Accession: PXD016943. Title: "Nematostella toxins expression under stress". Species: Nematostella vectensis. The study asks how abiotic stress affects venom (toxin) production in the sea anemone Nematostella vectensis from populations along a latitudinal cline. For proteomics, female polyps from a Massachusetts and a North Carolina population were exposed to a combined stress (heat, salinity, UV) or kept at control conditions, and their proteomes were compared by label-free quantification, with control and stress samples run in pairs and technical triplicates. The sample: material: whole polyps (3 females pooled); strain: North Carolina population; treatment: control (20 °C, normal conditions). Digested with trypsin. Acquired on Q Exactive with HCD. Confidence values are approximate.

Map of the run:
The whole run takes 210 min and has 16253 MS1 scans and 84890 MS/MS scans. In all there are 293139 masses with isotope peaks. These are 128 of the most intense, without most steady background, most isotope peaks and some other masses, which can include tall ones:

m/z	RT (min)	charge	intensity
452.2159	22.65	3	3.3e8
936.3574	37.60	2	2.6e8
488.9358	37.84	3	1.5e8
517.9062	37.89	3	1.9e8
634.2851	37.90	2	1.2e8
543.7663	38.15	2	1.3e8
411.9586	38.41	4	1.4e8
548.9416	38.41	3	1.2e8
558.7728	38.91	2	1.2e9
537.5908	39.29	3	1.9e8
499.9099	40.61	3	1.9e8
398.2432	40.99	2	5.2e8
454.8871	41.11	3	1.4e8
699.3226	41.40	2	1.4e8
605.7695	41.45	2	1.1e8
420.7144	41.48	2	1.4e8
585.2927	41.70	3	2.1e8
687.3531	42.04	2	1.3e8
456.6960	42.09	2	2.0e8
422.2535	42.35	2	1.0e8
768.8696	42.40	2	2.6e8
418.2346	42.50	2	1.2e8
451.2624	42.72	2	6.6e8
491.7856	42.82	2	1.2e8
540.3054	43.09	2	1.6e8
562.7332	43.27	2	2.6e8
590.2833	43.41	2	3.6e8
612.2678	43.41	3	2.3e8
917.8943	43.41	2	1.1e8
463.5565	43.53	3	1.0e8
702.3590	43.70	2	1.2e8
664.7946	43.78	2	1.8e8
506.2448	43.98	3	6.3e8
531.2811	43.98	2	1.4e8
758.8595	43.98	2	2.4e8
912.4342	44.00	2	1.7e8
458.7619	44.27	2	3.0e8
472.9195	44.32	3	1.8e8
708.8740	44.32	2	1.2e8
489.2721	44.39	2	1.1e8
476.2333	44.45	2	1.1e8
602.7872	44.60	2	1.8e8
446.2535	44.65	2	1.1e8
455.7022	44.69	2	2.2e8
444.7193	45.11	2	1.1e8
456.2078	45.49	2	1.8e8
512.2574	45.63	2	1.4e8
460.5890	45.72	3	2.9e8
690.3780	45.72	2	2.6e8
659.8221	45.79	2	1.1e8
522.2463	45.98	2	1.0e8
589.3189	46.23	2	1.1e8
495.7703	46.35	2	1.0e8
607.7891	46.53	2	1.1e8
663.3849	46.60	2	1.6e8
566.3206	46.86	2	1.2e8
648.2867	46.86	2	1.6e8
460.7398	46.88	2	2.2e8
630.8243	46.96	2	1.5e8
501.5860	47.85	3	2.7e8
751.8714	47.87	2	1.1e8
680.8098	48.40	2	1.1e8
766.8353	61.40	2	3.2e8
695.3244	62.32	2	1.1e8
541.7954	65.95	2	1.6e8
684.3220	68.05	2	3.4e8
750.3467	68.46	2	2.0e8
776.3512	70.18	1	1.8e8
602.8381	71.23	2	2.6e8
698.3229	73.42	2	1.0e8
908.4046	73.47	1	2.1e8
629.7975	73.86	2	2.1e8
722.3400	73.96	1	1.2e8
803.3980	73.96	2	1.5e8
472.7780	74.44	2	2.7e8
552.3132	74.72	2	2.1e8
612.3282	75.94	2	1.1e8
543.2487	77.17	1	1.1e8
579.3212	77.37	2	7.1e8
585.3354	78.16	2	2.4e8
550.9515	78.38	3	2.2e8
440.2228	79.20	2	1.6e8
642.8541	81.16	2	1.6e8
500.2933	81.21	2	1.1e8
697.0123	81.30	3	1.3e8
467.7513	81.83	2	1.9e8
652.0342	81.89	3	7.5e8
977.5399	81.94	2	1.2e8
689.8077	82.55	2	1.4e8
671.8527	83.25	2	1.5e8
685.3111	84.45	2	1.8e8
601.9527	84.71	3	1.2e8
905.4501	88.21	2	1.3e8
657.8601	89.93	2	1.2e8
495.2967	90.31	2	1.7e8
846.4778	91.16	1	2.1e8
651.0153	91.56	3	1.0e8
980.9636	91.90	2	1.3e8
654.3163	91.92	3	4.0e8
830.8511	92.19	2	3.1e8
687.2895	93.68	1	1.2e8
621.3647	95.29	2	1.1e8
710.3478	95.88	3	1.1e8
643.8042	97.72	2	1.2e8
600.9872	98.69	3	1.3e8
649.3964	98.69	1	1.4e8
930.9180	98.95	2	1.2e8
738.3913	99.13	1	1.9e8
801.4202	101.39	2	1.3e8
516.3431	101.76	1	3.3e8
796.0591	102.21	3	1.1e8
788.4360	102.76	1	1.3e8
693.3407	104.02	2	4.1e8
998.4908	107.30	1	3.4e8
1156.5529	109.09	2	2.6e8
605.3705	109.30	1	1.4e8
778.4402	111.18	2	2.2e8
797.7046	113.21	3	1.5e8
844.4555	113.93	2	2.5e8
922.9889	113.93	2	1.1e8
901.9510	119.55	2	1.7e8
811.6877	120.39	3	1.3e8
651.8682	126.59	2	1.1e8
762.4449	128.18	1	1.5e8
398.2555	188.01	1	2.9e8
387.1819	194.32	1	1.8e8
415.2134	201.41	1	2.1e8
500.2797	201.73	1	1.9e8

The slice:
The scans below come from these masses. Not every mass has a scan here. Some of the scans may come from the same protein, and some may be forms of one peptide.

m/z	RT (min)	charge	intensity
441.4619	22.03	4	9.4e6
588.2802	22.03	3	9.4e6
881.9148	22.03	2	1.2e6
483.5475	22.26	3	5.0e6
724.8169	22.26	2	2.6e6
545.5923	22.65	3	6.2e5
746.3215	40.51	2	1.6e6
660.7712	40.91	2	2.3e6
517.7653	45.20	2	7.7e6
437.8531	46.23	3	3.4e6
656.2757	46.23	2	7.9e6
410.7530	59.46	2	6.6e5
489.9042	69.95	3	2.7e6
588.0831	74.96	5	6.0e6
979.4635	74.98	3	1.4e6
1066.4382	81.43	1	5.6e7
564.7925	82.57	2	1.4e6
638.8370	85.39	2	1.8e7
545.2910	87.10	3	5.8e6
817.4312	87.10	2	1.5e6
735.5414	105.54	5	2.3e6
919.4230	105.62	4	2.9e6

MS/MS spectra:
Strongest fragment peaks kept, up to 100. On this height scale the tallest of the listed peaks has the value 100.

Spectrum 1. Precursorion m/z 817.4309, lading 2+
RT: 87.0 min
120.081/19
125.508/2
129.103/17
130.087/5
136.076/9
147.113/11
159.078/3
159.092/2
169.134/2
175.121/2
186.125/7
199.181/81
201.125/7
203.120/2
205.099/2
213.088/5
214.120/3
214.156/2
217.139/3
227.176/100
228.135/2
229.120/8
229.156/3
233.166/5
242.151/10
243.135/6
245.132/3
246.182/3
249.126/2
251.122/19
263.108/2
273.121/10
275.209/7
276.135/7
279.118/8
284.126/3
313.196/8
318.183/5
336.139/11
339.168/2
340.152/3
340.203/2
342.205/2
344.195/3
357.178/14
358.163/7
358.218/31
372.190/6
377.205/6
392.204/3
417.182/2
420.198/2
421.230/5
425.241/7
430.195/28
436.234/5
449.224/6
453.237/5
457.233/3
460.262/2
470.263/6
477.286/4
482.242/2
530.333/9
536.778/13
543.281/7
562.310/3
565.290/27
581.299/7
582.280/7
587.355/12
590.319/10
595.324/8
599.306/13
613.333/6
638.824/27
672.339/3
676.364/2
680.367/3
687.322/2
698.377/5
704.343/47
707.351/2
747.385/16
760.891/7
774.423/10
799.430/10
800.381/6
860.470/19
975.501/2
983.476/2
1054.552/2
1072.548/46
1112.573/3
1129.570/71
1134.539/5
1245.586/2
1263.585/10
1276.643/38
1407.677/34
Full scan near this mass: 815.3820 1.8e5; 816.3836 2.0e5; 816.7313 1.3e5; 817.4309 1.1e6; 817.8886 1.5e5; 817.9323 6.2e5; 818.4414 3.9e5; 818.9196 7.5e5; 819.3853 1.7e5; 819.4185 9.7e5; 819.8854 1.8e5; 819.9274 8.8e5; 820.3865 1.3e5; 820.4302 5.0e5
Ion assignments:
| m/z | ion |
|---|---|
| 120.081 | F immonium |
| 129.103 | y1-H2O+ |
| 130.087 | y1-NH3+ |
| 147.113 | y1+ |
| 159.078 | int GT |
| 199.181 | a2+ |
| 201.125 | int DI-CO |
| 205.099 | int FG |
| 213.088 | int PD |
| 217.139 | int IM-CO |
| 227.176 | b2+ |
| 229.120 | int DI |
| 245.132 | int IM |
| 251.122 | int MF-CO |
| 275.209 | y2+ |
| 279.118 | int MF |
| 336.139 | int MFG |
| 340.203 | b3-H2O+ |
| 358.218 | b3+ |
| 392.204 | int IMF |
| 417.182 | int FGPD |
| 449.224 | int IMFG |
| 530.333 | y5+ |
| 536.778 | y10++ |
| 562.310 | b5+ |
| 565.290 | y11++ |
| 587.355 | y6+ |
| 638.824 | y12++ |
| 704.343 | y13++ |
| 747.385 | y7+ |
| 760.891 | y14++ |
| 860.470 | y8+ |
| 975.501 | y9+ |
| 1072.548 | y10+ |
| 1129.570 | y11+ |
| 1276.643 | y12+ |
| 1407.677 | y13+ |
Best candidate: LIMFGPDIC(cam)GPGTKK (99%)
Protein: Calreticulin (NEMVEDRAFT_v1g61368, A7RK57)

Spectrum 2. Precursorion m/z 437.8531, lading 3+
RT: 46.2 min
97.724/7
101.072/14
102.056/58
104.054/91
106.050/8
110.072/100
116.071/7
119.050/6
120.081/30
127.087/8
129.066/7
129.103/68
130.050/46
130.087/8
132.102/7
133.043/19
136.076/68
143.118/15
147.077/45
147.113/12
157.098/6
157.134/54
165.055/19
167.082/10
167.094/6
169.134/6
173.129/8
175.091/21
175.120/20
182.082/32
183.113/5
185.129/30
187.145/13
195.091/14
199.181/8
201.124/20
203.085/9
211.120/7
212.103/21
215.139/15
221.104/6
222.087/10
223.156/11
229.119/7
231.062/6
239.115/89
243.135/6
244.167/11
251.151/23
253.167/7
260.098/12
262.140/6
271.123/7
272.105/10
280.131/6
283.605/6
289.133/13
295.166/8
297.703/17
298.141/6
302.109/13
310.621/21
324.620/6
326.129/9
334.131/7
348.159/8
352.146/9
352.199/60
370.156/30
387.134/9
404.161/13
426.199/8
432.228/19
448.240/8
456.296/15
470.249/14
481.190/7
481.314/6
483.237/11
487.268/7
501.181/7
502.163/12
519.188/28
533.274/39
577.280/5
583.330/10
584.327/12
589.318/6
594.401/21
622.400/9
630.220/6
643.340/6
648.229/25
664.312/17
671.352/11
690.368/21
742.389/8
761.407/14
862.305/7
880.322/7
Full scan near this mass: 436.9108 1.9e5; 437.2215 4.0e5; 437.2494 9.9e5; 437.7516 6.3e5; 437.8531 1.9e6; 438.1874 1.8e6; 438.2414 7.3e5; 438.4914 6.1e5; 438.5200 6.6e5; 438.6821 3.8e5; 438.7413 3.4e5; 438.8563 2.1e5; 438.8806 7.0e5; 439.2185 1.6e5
Ion assignments:
| m/z | ion |
|---|---|
| 102.056 | E immonium |
| 104.054 | M immonium |
| 110.072 | H immonium |
| 133.043 | a1+ |
| 136.076 | Y immonium |
| 182.082 | y1+ |
| 260.098 | b4++ |
| 271.123 | b2-H2O+ |
| 272.105 | b2-NH3+ |
| 289.133 | b2+ |
| 295.166 | y2+ |
| 324.620 | b5++ |
| 352.146 | int MTH-H2O |
| 352.199 | int THL |
| 370.156 | int MTH |
| 387.134 | b3-NH3+ |
| 404.161 | b3+ |
| 432.228 | y3+ |
| 483.237 | int MTHL |
| 501.181 | b4-H2O+ |
| 502.163 | b4-NH3+ |
| 519.188 | b4+ |
| 533.274 | y4+ |
| 630.220 | b5-H2O+ |
| 648.229 | b5+ |
| 664.312 | y5+ |
| 862.305 | b7-H2O+ |
| 880.322 | b7+ |
Best candidate: C(cam)KDDEMTHLY (98%)
Protein: Calreticulin (NEMVEDRAFT_v1g61368, A7RK57)

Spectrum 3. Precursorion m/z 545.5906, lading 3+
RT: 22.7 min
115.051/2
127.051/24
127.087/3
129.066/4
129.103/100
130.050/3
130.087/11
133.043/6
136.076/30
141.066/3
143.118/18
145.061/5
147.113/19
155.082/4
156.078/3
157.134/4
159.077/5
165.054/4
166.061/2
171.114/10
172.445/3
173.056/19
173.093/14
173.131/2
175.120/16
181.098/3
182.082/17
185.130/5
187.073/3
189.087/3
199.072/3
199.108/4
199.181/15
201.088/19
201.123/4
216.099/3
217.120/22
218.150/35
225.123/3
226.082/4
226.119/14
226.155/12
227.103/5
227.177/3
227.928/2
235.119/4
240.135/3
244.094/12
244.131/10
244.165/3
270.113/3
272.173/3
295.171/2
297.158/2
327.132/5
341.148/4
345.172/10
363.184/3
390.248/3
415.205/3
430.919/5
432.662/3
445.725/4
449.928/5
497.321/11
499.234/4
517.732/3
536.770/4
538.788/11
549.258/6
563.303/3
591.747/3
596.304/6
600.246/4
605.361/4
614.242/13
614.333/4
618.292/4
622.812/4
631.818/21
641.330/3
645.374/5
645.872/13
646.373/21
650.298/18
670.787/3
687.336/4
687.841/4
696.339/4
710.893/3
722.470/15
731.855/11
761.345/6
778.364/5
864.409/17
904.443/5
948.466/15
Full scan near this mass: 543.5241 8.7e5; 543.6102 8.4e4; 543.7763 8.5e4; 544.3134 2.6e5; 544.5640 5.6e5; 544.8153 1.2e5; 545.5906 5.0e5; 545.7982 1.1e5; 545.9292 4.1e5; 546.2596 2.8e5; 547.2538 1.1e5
Ion assignments:
| m/z | ion |
|---|---|
| 129.103 | y1-H2O+ |
| 130.087 | y1-NH3+ |
| 145.061 | a2+ |
| 147.113 | y1+ |
| 173.056 | b2+ |
| 201.123 | y2-NH3+ |
| 216.099 | a3+ |
| 218.150 | y2+ |
| 226.082 | b3-H2O+ |
| 244.094 | b3+ |
| 538.788 | y10++ |
| 549.258 | y5+ |
| 596.304 | y11++ |
| 622.812 | y12-H2O++ |
| 631.818 | y12++ |
| 650.298 | y6+ |
| 687.336 | y13-H2O++ |
| 687.841 | y13-H2O++ isotope |
| 696.339 | y13++ |
| 731.855 | y14++ |
| 778.364 | y7+ |
| 948.466 | y9+ |
Best candidate: GDAEADKGIQTSEDAK (99%)
Protein: Calreticulin (NEMVEDRAFT_v1g61368, A7RK57)

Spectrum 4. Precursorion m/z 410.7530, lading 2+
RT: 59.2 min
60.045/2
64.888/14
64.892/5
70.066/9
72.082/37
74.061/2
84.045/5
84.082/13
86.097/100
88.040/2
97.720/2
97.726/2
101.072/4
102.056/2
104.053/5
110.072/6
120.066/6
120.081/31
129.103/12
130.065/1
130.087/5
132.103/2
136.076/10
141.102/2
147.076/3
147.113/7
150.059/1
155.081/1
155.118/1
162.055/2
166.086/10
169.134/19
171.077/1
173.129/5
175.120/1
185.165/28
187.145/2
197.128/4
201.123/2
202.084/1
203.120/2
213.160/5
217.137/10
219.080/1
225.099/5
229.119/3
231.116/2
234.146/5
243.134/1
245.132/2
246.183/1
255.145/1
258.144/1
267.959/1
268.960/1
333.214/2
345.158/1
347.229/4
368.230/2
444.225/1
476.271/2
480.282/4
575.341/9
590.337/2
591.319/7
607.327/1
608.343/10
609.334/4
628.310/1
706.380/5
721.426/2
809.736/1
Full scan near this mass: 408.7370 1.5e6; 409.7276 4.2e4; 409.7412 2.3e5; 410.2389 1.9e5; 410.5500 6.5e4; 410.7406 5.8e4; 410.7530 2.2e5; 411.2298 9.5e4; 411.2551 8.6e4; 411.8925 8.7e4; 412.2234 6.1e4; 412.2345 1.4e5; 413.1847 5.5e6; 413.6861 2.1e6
Ion assignments:
| m/z | ion |
|---|---|
| 60.045 | S immonium |
| 72.082 | V immonium |
| 84.045 | Q-NH3 immonium |
| 84.082 | K-NH3 immonium |
| 86.097 | L/I immonium |
| 101.072 | Q immonium |
| 120.081 | F immonium |
| 129.103 | y1-H2O+ |
| 130.087 | y1-NH3+ |
| 147.113 | y1+ |
| 185.165 | a2+ |
| 213.160 | b2+ |
| 246.183 | y2+ |
| 333.214 | y3+ |
| 480.282 | y4+ |
| 590.337 | y5-H2O+ |
| 591.319 | y5-NH3+ |
| 608.343 | y5+ |
| 721.426 | y6+ |
Best candidate: VIQFSVK (90%)
Protein: Calreticulin (NEMVEDRAFT_v1g61368, A7RK57)

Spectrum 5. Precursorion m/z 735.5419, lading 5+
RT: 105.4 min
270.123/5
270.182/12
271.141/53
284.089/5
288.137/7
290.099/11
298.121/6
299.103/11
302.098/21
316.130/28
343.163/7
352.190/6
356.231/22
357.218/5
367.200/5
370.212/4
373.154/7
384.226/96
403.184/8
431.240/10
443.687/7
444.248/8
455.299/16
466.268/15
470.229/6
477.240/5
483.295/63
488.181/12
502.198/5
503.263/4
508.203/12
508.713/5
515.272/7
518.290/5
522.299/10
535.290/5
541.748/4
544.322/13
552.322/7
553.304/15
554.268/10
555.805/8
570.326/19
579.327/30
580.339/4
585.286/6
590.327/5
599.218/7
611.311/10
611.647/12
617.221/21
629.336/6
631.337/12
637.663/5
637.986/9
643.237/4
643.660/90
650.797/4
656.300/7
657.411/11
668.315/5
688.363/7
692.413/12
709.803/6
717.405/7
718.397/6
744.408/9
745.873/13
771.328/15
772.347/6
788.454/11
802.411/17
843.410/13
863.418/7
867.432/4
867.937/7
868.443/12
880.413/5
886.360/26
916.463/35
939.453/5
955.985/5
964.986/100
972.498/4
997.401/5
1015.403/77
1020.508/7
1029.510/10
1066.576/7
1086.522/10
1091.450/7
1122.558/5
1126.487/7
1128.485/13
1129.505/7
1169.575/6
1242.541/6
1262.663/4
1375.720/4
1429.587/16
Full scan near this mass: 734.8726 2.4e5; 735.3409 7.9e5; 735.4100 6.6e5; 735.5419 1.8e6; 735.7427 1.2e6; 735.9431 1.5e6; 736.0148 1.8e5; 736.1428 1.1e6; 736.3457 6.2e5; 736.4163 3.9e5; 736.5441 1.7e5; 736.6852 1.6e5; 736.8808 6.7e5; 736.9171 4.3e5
Ion assignments:
| m/z | ion |
|---|---|
| 284.089 | int DGE-H2O |
| 302.098 | int DGE |
| 343.163 | int IDN |
| 373.154 | int GEW |
| 443.687 | b7++ |
| 470.229 | b4+ |
| 488.181 | int DGEW |
| 502.198 | int GEWE |
| 508.203 | b8++ |
| 518.290 | y8++ |
| 554.268 | int PPMID |
| 611.311 | y15+++ |
| 611.647 | y15+++ isotope |
| 631.337 | y10++ |
| 643.237 | int PEDWD |
| 643.660 | y16+++ |
| 656.300 | b5+ |
| 668.315 | int PPMIDN |
| 688.363 | y11++ |
| 744.408 | y6+ |
| 745.873 | y12++ |
| 771.328 | b6+ |
| 802.411 | y13++ |
| 867.937 | y14++ |
| 868.443 | y14++ isotope |
| 886.360 | b7+ |
| 916.463 | y15++ |
| 955.985 | y16-H2O++ |
| 964.986 | y16++ |
| 997.401 | b8-H2O+ |
| 1015.403 | b8+ |
| 1020.508 | y17-H2O++ |
| 1029.510 | y17++ |
| 1122.558 | y18++ |
| 1128.485 | b9+ |
| 1375.720 | y11+ |
| 1429.587 | b12+ |
Best candidate: KPEDWDDEIDGEWEPPMIDNPEYKGEWKPK with an M+1 precursor (99%)
Protein: Calreticulin (NEMVEDRAFT_v1g61368, A7RK57)

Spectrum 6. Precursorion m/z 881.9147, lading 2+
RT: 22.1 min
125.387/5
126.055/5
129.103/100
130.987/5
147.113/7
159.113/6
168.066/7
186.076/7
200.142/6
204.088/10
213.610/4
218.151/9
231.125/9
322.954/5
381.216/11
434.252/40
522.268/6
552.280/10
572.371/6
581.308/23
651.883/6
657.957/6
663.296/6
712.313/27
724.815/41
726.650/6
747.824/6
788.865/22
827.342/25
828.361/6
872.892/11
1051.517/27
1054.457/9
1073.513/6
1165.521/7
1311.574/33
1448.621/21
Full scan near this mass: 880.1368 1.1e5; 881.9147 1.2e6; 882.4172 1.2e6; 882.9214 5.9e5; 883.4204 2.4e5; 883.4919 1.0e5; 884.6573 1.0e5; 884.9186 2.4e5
Ion assignments:
| m/z | ion |
|---|---|
| 129.103 | y1-H2O+ |
| 147.113 | y1+ |
| 159.113 | a2+ |
| 200.142 | y2-H2O+ |
| 218.151 | y2+ |
| 381.216 | y3+ |
| 434.252 | b4-H2O+ |
| 552.280 | y6+ |
| 581.308 | b5+ |
| 663.296 | b12++ |
| 712.313 | y7+ |
| 724.815 | y13++ |
| 788.865 | y14++ |
| 827.342 | y8+ |
| 872.892 | precursor-H2O++ |
| 1051.517 | b9+ |
| 1054.457 | y10+ |
| 1311.574 | y12+ |
| 1448.621 | y13+ |
Best candidate: SVKHEQNIDC(cam)GGGYAK (99%)
Protein: Calreticulin (NEMVEDRAFT_v1g61368, A7RK57)

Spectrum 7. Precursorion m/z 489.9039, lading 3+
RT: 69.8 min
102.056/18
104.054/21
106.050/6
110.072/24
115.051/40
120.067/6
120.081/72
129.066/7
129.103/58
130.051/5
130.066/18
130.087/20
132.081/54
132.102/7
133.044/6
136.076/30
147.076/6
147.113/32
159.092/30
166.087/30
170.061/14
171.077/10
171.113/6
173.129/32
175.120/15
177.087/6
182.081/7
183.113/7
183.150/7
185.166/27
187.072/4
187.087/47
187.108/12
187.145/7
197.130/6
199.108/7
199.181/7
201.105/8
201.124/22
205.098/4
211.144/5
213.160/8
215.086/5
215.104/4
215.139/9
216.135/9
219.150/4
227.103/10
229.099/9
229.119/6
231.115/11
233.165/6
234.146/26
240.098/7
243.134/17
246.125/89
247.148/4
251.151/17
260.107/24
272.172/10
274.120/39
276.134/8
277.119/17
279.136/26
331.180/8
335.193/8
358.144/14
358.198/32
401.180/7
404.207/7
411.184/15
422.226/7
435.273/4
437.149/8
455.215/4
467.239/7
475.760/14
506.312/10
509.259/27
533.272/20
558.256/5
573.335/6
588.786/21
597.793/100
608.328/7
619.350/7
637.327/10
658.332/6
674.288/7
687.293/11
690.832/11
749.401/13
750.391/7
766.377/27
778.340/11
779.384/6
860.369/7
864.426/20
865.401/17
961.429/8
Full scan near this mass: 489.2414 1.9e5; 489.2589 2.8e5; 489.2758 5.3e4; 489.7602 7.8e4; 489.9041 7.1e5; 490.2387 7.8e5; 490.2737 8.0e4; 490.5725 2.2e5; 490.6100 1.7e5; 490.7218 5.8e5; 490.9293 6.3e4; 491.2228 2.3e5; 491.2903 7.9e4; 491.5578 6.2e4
Ion assignments:
| m/z | ion |
|---|---|
| 102.056 | E immonium |
| 129.103 | y1-H2O+ |
| 130.087 | y1-NH3+ |
| 147.113 | y1+ |
| 159.092 | y3-H2O++ |
| 216.135 | y2-H2O+ |
| 234.146 | y2+ |
| 246.125 | a2+ |
| 274.120 | b2+ |
| 335.193 | y3+ |
| 401.180 | int EDR |
| 422.226 | y4+ |
| 467.239 | y8-NH3++ |
| 475.760 | y8++ |
| 509.259 | y5+ |
| 533.272 | y9++ |
| 558.256 | b9-H2O++ |
| 588.786 | y10-H2O++ |
| 597.793 | y10++ |
| 608.328 | y6+ |
| 674.288 | b5+ |
| 690.832 | y11++ |
| 860.369 | b6+ |
Best candidate: SWEDRWVSSTSK (99%)
Protein: Calreticulin (NEMVEDRAFT_v1g61368, A7RK57)

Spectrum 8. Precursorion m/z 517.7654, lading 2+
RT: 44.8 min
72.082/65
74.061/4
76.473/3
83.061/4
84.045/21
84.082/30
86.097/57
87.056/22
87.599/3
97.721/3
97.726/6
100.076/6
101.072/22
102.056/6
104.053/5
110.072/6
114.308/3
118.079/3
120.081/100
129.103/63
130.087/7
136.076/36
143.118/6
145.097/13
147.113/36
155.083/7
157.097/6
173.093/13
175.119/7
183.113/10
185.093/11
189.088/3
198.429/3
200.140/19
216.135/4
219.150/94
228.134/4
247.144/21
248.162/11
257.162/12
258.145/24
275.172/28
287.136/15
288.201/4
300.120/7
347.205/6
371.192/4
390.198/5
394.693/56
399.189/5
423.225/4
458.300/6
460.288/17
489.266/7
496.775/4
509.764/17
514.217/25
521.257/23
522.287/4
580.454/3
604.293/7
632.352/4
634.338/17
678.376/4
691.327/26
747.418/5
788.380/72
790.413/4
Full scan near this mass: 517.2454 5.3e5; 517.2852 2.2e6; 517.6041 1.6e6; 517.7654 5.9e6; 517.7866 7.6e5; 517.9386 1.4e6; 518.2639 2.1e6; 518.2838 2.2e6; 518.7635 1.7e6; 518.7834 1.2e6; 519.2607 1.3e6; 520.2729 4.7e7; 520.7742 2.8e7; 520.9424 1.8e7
Ion assignments:
| m/z | ion |
|---|---|
| 72.082 | V immonium |
| 84.045 | Q-NH3 immonium |
| 84.082 | K-NH3 immonium |
| 101.072 | Q immonium |
| 120.081 | F immonium |
| 129.103 | y1-H2O+ |
| 130.087 | y1-NH3+ |
| 147.113 | y1+ |
| 157.097 | int PS-CO |
| 185.093 | int PS |
| 219.150 | a2+ |
| 247.144 | b2+ |
| 257.162 | y2-H2O+ |
| 258.145 | y2-NH3+ |
| 275.172 | y2+ |
| 300.120 | int PSD |
| 390.198 | y3+ |
| 394.693 | y7++ |
| 399.189 | int PSDV |
| 489.266 | y4+ |
| 514.217 | int PSDVD |
| 604.293 | y5+ |
| 691.327 | y6+ |
| 788.380 | y7+ |
Best candidate: VFPSDVDQK (99%)
Protein: Calreticulin (NEMVEDRAFT_v1g61368, A7RK57)

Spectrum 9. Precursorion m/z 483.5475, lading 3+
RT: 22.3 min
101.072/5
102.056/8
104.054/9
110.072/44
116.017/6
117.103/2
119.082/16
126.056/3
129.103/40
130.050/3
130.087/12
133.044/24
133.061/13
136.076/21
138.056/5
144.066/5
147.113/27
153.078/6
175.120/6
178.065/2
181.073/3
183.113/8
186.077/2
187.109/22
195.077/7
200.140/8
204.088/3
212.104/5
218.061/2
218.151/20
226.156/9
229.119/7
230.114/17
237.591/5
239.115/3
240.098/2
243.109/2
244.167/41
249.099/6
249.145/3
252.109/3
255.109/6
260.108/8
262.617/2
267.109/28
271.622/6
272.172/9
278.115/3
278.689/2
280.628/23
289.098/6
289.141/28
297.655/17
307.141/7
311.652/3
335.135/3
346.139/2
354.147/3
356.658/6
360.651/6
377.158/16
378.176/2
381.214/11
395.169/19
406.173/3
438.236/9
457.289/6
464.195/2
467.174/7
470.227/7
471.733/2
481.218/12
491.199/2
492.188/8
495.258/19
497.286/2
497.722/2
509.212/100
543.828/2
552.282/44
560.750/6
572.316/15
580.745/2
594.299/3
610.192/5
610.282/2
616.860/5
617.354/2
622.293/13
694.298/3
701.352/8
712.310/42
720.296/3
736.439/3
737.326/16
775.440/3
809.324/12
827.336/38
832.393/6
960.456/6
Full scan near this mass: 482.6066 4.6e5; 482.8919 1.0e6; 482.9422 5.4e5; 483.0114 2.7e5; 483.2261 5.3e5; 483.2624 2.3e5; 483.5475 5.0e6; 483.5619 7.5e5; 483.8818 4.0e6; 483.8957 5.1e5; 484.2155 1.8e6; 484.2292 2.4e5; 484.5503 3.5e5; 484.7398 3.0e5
Against scan 6, this peptide measures about 314.19 Da lighter. Recurring here: scan 6's y1+, y2+, y3+, y6+, y7+ and y8+. Moved by the same mass: that scan's b5+ to 267.109 (b2+ here), b9+ to 737.326 (b6+ here).
Ion assignments:
| m/z | ion |
|---|---|
| 101.072 | Q immonium |
| 102.056 | E immonium |
| 110.072 | H immonium |
| 129.103 | y1-H2O+ |
| 130.087 | y1-NH3+ |
| 133.044 | C(cam) immonium |
| 136.076 | Y immonium |
| 147.113 | y1+ |
| 200.140 | y2-H2O+ |
| 218.061 | int C(cam)G |
| 218.151 | y2+ |
| 229.119 | int ID |
| 239.115 | a2+ |
| 243.109 | int QN |
| 249.099 | b2-H2O+ |
| 255.109 | b4++ |
| 267.109 | b2+ |
| 278.115 | int GGY |
| 311.652 | b5++ |
| 335.135 | int GGGY |
| 356.658 | y7++ |
| 360.651 | b6-NH3++ |
| 377.158 | b3-H2O+ |
| 381.214 | y3+ |
| 395.169 | b3+ |
| 438.236 | y4+ |
| 481.218 | a4+ |
| 491.199 | b4-H2O+ |
| 492.188 | b4-NH3+ |
| 495.258 | y5+ |
| 509.212 | b4+ |
| 552.282 | y6+ |
| 594.299 | a5+ |
| 622.293 | b5+ |
| 712.310 | y7+ |
| 720.296 | b6-NH3+ |
| 737.326 | b6+ |
| 809.324 | y8-H2O+ |
| 827.336 | y8+ |
Best candidate: HEQNIDC(cam)GGGYAK (99%)
Protein: Calreticulin (NEMVEDRAFT_v1g61368, A7RK57)

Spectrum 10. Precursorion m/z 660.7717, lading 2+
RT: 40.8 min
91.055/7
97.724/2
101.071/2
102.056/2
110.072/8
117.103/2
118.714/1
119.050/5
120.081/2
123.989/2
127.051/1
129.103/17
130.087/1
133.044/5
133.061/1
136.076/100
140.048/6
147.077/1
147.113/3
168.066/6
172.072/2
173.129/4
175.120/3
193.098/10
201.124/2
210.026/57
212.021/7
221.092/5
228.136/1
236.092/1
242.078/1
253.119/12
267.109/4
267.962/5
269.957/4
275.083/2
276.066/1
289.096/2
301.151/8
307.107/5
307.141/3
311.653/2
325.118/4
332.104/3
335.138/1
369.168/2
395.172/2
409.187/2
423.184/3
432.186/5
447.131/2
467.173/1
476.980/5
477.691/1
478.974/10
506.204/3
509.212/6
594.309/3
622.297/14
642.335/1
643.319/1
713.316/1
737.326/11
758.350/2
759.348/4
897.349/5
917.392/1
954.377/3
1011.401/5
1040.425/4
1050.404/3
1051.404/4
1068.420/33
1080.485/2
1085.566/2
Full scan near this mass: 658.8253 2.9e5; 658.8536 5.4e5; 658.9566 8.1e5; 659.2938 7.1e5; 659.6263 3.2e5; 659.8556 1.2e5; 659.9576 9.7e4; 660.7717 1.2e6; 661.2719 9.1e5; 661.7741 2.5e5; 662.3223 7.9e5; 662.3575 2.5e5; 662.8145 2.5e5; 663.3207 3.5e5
Compared with scan 9, this peptide measures about 128.09 Da lighter. Recurring here: scan 9's b2+, b3+, b4+, b5+ and b6+. Shifted by that mass: scan 9's y3+ to 253.119 (y2+ here).
Ion assignments:
| m/z | ion |
|---|---|
| 101.071 | Q immonium |
| 102.056 | E immonium |
| 110.072 | H immonium |
| 133.044 | C(cam) immonium |
| 136.076 | Y immonium |
| 172.072 | int GGG |
| 193.098 | int GY-CO |
| 221.092 | int GY |
| 228.136 | int NI |
| 253.119 | y2+ |
| 267.109 | b2+ |
| 275.083 | int C(cam)GG |
| 276.066 | int DC(cam) |
| 332.104 | int C(cam)GGG |
| 335.138 | int GGGY |
| 369.168 | b6++ |
| 395.172 | b3+ |
| 477.691 | b8++ |
| 506.204 | b9++ |
| 509.212 | b4+ |
| 622.297 | b5+ |
| 737.326 | b6+ |
| 897.349 | b7+ |
| 954.377 | b8+ |
| 1011.401 | b9+ |
| 1040.425 | a10+ |
| 1050.404 | b10-H2O+ |
| 1051.404 | b10-NH3+ |
| 1068.420 | b10+ |
Best candidate: HEQNIDC(cam)GGGYA (99%)
Protein: Calreticulin (NEMVEDRAFT_v1g61368, A7RK57)

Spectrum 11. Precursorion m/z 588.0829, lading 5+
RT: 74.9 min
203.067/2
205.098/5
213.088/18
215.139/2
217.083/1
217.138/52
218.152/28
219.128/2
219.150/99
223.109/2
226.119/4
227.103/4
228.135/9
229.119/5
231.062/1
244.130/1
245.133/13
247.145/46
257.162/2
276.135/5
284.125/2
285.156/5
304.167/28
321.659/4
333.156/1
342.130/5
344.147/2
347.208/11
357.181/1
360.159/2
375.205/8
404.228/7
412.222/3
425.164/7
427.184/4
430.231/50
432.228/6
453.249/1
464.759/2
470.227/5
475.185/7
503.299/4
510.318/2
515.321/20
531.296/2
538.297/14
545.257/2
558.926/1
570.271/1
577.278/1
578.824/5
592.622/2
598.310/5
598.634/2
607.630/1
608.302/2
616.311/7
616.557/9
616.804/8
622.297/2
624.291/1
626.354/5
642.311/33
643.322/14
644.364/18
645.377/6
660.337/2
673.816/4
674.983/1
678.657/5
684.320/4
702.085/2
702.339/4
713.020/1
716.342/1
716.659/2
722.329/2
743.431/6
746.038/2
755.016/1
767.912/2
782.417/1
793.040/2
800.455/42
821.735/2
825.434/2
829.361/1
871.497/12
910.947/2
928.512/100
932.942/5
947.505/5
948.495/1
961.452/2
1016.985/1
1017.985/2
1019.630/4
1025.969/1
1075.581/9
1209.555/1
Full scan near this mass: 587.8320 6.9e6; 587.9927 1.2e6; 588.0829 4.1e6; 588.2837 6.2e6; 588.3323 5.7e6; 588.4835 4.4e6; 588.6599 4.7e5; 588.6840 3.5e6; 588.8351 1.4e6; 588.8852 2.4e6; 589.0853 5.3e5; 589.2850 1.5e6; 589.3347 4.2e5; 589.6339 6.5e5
Ion assignments:
| m/z | ion |
|---|---|
| 217.138 | a2+ |
| 218.152 | y2+ |
| 245.133 | b2+ |
| 284.125 | int PDA |
| 321.659 | y6++ |
| 342.130 | int DPE |
| 344.147 | int IDD |
| 360.159 | b3+ |
| 412.222 | y4-H2O+ |
| 430.231 | y4+ |
| 453.249 | int PQNI |
| 470.227 | int PEDK |
| 475.185 | b4+ |
| 545.257 | y5+ |
| 622.297 | y16+++ |
| 642.311 | y6+ |
| 660.337 | y12-H2O++ |
| 746.038 | y19+++ |
| 932.942 | y16++ |
| 961.452 | b16-H2O++ |
| 1025.969 | b17-NH3++ |
Best candidate: MIDDPEDKKPEDWDKPQNIPDPDAK (90%)
Protein: Calreticulin (NEMVEDRAFT_v1g61368, A7RK57)

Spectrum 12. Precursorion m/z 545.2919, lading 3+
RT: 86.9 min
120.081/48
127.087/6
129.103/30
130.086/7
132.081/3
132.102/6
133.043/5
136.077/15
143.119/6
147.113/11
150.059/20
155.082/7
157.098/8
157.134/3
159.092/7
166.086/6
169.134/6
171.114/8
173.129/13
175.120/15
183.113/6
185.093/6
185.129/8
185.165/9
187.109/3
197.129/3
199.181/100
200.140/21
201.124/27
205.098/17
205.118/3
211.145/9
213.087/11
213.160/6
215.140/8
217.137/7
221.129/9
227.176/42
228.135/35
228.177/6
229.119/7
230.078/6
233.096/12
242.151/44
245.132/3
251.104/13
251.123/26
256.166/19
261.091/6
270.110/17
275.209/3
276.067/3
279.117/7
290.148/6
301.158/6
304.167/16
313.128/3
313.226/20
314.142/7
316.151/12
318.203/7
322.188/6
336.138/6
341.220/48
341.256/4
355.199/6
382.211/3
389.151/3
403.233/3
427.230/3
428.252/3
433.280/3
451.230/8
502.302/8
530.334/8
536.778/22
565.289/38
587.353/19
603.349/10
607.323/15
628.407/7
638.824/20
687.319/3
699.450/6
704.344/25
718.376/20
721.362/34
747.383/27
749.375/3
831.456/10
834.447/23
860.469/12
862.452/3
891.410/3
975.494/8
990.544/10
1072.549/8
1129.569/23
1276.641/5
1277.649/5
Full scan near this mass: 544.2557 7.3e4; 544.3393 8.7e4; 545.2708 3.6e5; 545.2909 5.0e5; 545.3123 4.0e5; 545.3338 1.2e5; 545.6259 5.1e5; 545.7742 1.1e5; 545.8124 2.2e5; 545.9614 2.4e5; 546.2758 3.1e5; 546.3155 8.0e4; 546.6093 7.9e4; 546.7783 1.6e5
Same neutral mass as scan 1, at another charge and at about the same time. Recurring here: that scan's y9+, y10+, y10++, y11+, y11++, y12+, y12++ and y13++.
Ion assignments:
| m/z | ion |
|---|---|
| 120.081 | F immonium |
| 129.103 | y1-H2O+ |
| 130.086 | y1-NH3+ |
| 133.043 | C(cam) immonium |
| 147.113 | y1+ |
| 199.181 | a2+ |
| 227.176 | b2+ |
| 270.110 | int GPD |
| 275.209 | y2+ |
| 336.138 | int MFG |
| 389.151 | int DIC(cam) |
| 433.280 | y4+ |
| 530.334 | y5+ |
| 536.778 | y10++ |
| 565.289 | y11++ |
| 587.353 | y6+ |
| 638.824 | y12++ |
| 704.344 | y13++ |
| 747.383 | y7+ |
| 860.469 | y8+ |
| 975.494 | y9+ |
| 1072.549 | y10+ |
| 1129.569 | y11+ |
| 1276.641 | y12+ |
| 1277.649 | y12+ isotope |
Best candidate: LIMFGPDIC(cam)GPGTKK (99%)
Protein: Calreticulin (NEMVEDRAFT_v1g61368, A7RK57)

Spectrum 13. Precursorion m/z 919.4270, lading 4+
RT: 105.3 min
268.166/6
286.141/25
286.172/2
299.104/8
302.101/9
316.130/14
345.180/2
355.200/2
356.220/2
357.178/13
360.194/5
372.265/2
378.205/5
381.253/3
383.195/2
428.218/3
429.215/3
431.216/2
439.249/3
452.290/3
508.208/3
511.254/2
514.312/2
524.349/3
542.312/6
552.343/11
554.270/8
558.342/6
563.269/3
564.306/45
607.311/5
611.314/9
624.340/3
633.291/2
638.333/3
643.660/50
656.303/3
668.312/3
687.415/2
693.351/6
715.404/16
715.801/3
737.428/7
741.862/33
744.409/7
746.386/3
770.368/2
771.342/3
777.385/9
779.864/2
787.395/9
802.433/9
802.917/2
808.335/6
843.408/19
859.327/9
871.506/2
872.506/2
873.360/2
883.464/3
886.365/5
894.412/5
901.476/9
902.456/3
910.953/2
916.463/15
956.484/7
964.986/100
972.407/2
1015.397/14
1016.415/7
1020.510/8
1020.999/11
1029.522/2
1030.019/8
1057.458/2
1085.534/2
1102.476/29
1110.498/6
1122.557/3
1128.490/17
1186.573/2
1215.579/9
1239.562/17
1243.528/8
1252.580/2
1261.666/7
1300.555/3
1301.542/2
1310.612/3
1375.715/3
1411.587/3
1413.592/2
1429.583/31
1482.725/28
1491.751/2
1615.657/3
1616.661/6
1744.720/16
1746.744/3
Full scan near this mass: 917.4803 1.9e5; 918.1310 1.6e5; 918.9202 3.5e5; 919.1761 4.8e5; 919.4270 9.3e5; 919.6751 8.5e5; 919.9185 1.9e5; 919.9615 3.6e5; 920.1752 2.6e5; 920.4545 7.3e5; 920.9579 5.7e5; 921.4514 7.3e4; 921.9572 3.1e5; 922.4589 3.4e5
Ion assignments:
| m/z | ion |
|---|---|
| 286.141 | int IDG |
| 302.101 | int DGE |
| 316.130 | int EW |
| 355.200 | b3+ |
| 372.265 | y3+ |
| 508.208 | b8++ |
| 554.270 | int PPMID |
| 558.342 | y4+ |
| 611.314 | y15+++ |
| 643.660 | y16+++ |
| 656.303 | b5+ |
| 668.312 | int PPMIDN |
| 744.409 | y6+ |
| 771.342 | b6+ |
| 808.335 | b13++ |
| 872.506 | y7+ |
| 886.365 | b7+ |
| 916.463 | y15++ |
| 956.484 | y16-NH3++ |
| 964.986 | y16++ |
| 1015.397 | b8+ |
| 1020.510 | y17-H2O++ |
| 1020.999 | y17-NH3++ |
| 1029.522 | y17++ |
| 1030.019 | y17++ isotope |
| 1110.498 | b9-H2O+ |
| 1122.557 | y18++ |
| 1128.490 | b9+ |
| 1215.579 | y20++ |
| 1243.528 | b10+ |
| 1261.666 | y10+ |
| 1300.555 | b11+ |
| 1375.715 | y11+ |
| 1411.587 | b12-H2O+ |
| 1429.583 | b12+ |
| 1615.657 | b13+ |
| 1616.661 | b13+ isotope |
| 1744.720 | b14+ |
Best candidate: KPEDWDDEIDGEWEPPMIDNPEYKGEWKPK with an M+2 precursor (99%)
Protein: Calreticulin (NEMVEDRAFT_v1g61368, A7RK57)

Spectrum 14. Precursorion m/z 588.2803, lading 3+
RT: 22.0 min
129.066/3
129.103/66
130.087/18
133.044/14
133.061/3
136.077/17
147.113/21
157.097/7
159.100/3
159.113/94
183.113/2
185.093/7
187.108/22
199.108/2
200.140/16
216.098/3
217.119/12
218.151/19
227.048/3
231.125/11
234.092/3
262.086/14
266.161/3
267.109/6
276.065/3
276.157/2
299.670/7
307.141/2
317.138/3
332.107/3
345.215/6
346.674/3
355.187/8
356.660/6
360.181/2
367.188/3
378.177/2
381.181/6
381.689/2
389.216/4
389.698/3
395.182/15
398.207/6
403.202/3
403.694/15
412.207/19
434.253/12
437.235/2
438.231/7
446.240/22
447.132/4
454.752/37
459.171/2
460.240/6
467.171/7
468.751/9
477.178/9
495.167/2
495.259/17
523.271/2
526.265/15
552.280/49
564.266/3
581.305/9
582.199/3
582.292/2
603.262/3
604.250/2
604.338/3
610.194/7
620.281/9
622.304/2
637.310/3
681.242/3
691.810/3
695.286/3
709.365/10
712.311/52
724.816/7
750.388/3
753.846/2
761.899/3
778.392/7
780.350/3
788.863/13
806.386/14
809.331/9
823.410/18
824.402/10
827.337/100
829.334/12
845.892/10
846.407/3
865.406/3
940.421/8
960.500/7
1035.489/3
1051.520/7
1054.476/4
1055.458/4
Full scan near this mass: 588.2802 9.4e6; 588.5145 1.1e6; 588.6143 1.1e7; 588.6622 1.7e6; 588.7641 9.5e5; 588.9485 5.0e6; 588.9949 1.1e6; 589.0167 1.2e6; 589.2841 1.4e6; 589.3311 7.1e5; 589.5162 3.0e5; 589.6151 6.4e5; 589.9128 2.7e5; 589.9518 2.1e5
Same neutral mass as scan 6, at another charge and at about the same time. Shared peaks include that scan's y1+, y2+, y6+, y7+, y8+, y10+, y13++ and y14++.
Ion assignments:
| m/z | ion |
|---|---|
| 129.103 | y1-H2O+ |
| 130.087 | y1-NH3+ |
| 133.044 | C(cam) immonium |
| 136.077 | Y immonium |
| 147.113 | y1+ |
| 159.113 | a2+ |
| 187.108 | b2+ |
| 200.140 | y2-H2O+ |
| 218.151 | y2+ |
| 266.161 | int KH |
| 267.109 | int HE |
| 276.065 | int DC(cam) |
| 346.674 | b6-NH3++ |
| 355.187 | b6++ |
| 356.660 | y7++ |
| 403.202 | b7-H2O++ |
| 403.694 | b7-NH3++ |
| 412.207 | b7++ |
| 434.253 | b4-H2O+ |
| 438.231 | y4+ |
| 460.240 | b8-NH3++ |
| 468.751 | b8++ |
| 495.259 | y5+ |
| 526.265 | b9++ |
| 552.280 | y6+ |
| 581.305 | b5+ |
| 691.810 | b13++ |
| 695.286 | y7-NH3+ |
| 709.365 | b6+ |
| 712.311 | y7+ |
| 724.816 | y13++ |
| 780.350 | y14-NH3++ |
| 788.863 | y14++ |
| 806.386 | b7-NH3+ |
| 809.331 | y8-H2O+ |
| 823.410 | b7+ |
| 827.337 | y8+ |
| 940.421 | y9+ |
| 1051.520 | b9+ |
| 1054.476 | y10+ |
Best candidate: SVKHEQNIDC(cam)GGGYAK (99%)
Protein: Calreticulin (NEMVEDRAFT_v1g61368, A7RK57)

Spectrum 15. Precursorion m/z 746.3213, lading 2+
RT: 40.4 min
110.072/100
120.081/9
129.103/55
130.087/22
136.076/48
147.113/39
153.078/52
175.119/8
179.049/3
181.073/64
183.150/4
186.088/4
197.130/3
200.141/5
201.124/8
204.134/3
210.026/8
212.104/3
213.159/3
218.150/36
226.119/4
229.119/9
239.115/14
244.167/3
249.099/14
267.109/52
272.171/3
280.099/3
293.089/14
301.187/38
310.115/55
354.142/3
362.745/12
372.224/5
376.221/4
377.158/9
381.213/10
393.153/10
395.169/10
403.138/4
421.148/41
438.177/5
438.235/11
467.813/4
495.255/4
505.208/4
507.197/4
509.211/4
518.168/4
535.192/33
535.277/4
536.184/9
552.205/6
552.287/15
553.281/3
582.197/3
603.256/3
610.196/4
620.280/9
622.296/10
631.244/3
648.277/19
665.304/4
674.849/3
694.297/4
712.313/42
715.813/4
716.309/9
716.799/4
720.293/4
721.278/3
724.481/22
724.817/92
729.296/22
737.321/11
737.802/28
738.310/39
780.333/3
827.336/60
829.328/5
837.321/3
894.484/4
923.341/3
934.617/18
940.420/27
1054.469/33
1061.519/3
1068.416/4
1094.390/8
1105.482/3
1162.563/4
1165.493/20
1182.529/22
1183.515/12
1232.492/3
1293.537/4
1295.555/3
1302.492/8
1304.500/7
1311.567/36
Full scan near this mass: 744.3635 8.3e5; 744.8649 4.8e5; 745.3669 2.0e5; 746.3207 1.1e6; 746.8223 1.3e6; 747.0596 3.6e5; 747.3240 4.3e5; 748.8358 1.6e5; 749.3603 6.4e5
Compared with scan 9, this peptide measures about 43.01 Da heavier. The peaks in common include scan 9's y1+, y2+, y3+, y4+, y5+, y6+, y7+ and y8+. Moved by the same mass: that scan's b2+ to 310.115, b3+ to 438.177, b5+ to 665.304, b6+ to 780.333.
Ion assignments:
| m/z | ion |
|---|---|
| 110.072 | H immonium |
| 129.103 | y1-H2O+ |
| 130.087 | y1-NH3+ |
| 136.076 | Y immonium |
| 147.113 | y1+ |
| 153.078 | a1+ |
| 181.073 | b1+ |
| 200.141 | y2-H2O+ |
| 201.124 | y2-NH3+ |
| 218.150 | y2+ |
| 229.119 | int ID |
| 310.115 | b2+ |
| 381.213 | y3+ |
| 421.148 | b3-NH3+ |
| 438.177 | b3+ |
| 438.235 | y4+ |
| 495.255 | y5+ |
| 535.192 | b4-NH3+ |
| 552.205 | b4+ |
| 552.287 | y6+ |
| 648.277 | b5-NH3+ |
| 665.304 | b5+ |
| 712.313 | y7+ |
| 737.321 | precursor-H2O++ |
| 737.802 | precursor-NH3++ |
| 738.310 | precursor-NH3++ isotope |
| 780.333 | b6+ |
| 827.336 | y8+ |
| 923.341 | b7-NH3+ |
| 940.420 | y9+ |
| 1054.469 | y10+ |
| 1094.390 | b10-NH3+ |
| 1165.493 | y11-NH3+ |
| 1182.529 | y11+ |
| 1293.537 | y12-H2O+ |
| 1311.567 | y12+ |
Best candidate: (carb)-HEQNIDC(cam)GGGYAK (85%); else something else (15%)
Protein: Calreticulin (NEMVEDRAFT_v1g61368, A7RK57)

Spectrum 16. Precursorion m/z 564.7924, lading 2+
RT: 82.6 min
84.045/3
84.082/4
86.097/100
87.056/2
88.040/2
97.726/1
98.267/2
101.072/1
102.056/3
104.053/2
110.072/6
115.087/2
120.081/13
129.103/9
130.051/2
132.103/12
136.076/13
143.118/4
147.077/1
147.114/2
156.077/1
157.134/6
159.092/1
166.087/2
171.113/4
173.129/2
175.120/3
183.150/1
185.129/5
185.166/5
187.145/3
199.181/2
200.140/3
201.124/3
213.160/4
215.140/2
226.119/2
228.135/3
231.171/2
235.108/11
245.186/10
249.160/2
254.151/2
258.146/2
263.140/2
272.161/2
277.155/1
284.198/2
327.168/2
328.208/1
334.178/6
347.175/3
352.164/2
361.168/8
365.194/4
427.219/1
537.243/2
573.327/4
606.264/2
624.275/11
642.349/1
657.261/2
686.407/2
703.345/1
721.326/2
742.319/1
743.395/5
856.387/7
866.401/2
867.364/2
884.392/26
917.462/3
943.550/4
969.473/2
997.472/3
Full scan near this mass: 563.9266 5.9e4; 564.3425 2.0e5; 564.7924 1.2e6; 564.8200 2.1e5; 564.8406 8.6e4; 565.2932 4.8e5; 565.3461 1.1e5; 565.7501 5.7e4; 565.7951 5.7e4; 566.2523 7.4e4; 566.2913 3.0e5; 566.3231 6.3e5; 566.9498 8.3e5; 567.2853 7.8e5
Ion assignments:
| m/z | ion |
|---|---|
| 86.097 | L/I immonium |
| 87.056 | a1+ |
| 88.040 | D immonium |
| 110.072 | H immonium |
| 132.103 | y1+ |
| 136.076 | Y immonium |
| 200.140 | a2+ |
| 228.135 | b2+ |
| 245.186 | y2+ |
| 249.160 | int YL-CO |
| 277.155 | int YL |
| 352.164 | b7-H2O++ |
| 361.168 | b7++ |
| 365.194 | b3+ |
| 537.243 | b5+ |
| 606.264 | b6-H2O+ |
| 624.275 | b6+ |
| 721.326 | b7+ |
| 867.364 | b8-NH3+ |
| 884.392 | b8+ |
| 997.472 | b9+ |
Best candidate: NLHGDSPYLI (99%)
Protein: Calreticulin (NEMVEDRAFT_v1g61368, A7RK57)

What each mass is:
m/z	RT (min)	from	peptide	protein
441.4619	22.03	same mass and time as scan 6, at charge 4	SVKHEQNIDC(cam)GGGYAK	Calreticulin (A7RK57)
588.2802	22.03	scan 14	SVKHEQNIDC(cam)GGGYAK	Calreticulin (A7RK57)
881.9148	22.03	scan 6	SVKHEQNIDC(cam)GGGYAK	Calreticulin (A7RK57)
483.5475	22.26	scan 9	HEQNIDC(cam)GGGYAK	Calreticulin (A7RK57)
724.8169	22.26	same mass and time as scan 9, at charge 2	HEQNIDC(cam)GGGYAK	Calreticulin (A7RK57)
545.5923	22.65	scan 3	GDAEADKGIQTSEDAK	Calreticulin (A7RK57)
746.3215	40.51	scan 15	(carb)-HEQNIDC(cam)GGGYAK	Calreticulin (A7RK57)
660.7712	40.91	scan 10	HEQNIDC(cam)GGGYA	Calreticulin (A7RK57)
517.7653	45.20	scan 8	VFPSDVDQK	Calreticulin (A7RK57)
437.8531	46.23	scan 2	C(cam)KDDEMTHLY	Calreticulin (A7RK57)
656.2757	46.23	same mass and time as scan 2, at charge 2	C(cam)KDDEMTHLY	Calreticulin (A7RK57)
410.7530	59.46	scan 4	VIQFSVK	Calreticulin (A7RK57)
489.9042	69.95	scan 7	SWEDRWVSSTSK	Calreticulin (A7RK57)
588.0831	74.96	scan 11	MIDDPEDKKPEDWDKPQNIPDPDAK	Calreticulin (A7RK57)
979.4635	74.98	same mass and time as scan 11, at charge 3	MIDDPEDKKPEDWDKPQNIPDPDAK	Calreticulin (A7RK57)
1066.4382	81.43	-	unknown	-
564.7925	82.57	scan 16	NLHGDSPYLI	Calreticulin (A7RK57)
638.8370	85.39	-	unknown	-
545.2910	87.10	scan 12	LIMFGPDIC(cam)GPGTKK	Calreticulin (A7RK57)
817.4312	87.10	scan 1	LIMFGPDIC(cam)GPGTKK	Calreticulin (A7RK57)
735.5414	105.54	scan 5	KPEDWDDEIDGEWEPPMIDNPEYKGEWKPK with an M+1 precursor	Calreticulin (A7RK57)
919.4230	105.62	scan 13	KPEDWDDEIDGEWEPPMIDNPEYKGEWKPK with an M+2 precursor	Calreticulin (A7RK57)

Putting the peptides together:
- Scans 1, 2, 3, 4, 5, 6, 7, 8, 9, 10, 11, 12, 13, 14, 15 and 16: 12 peptides of Calreticulin (NEMVEDRAFT_v1g61368, A7RK57). These scans cover residues 1-12, 28-43, 63-114, 134-143 and 195-249 of its 366 residues.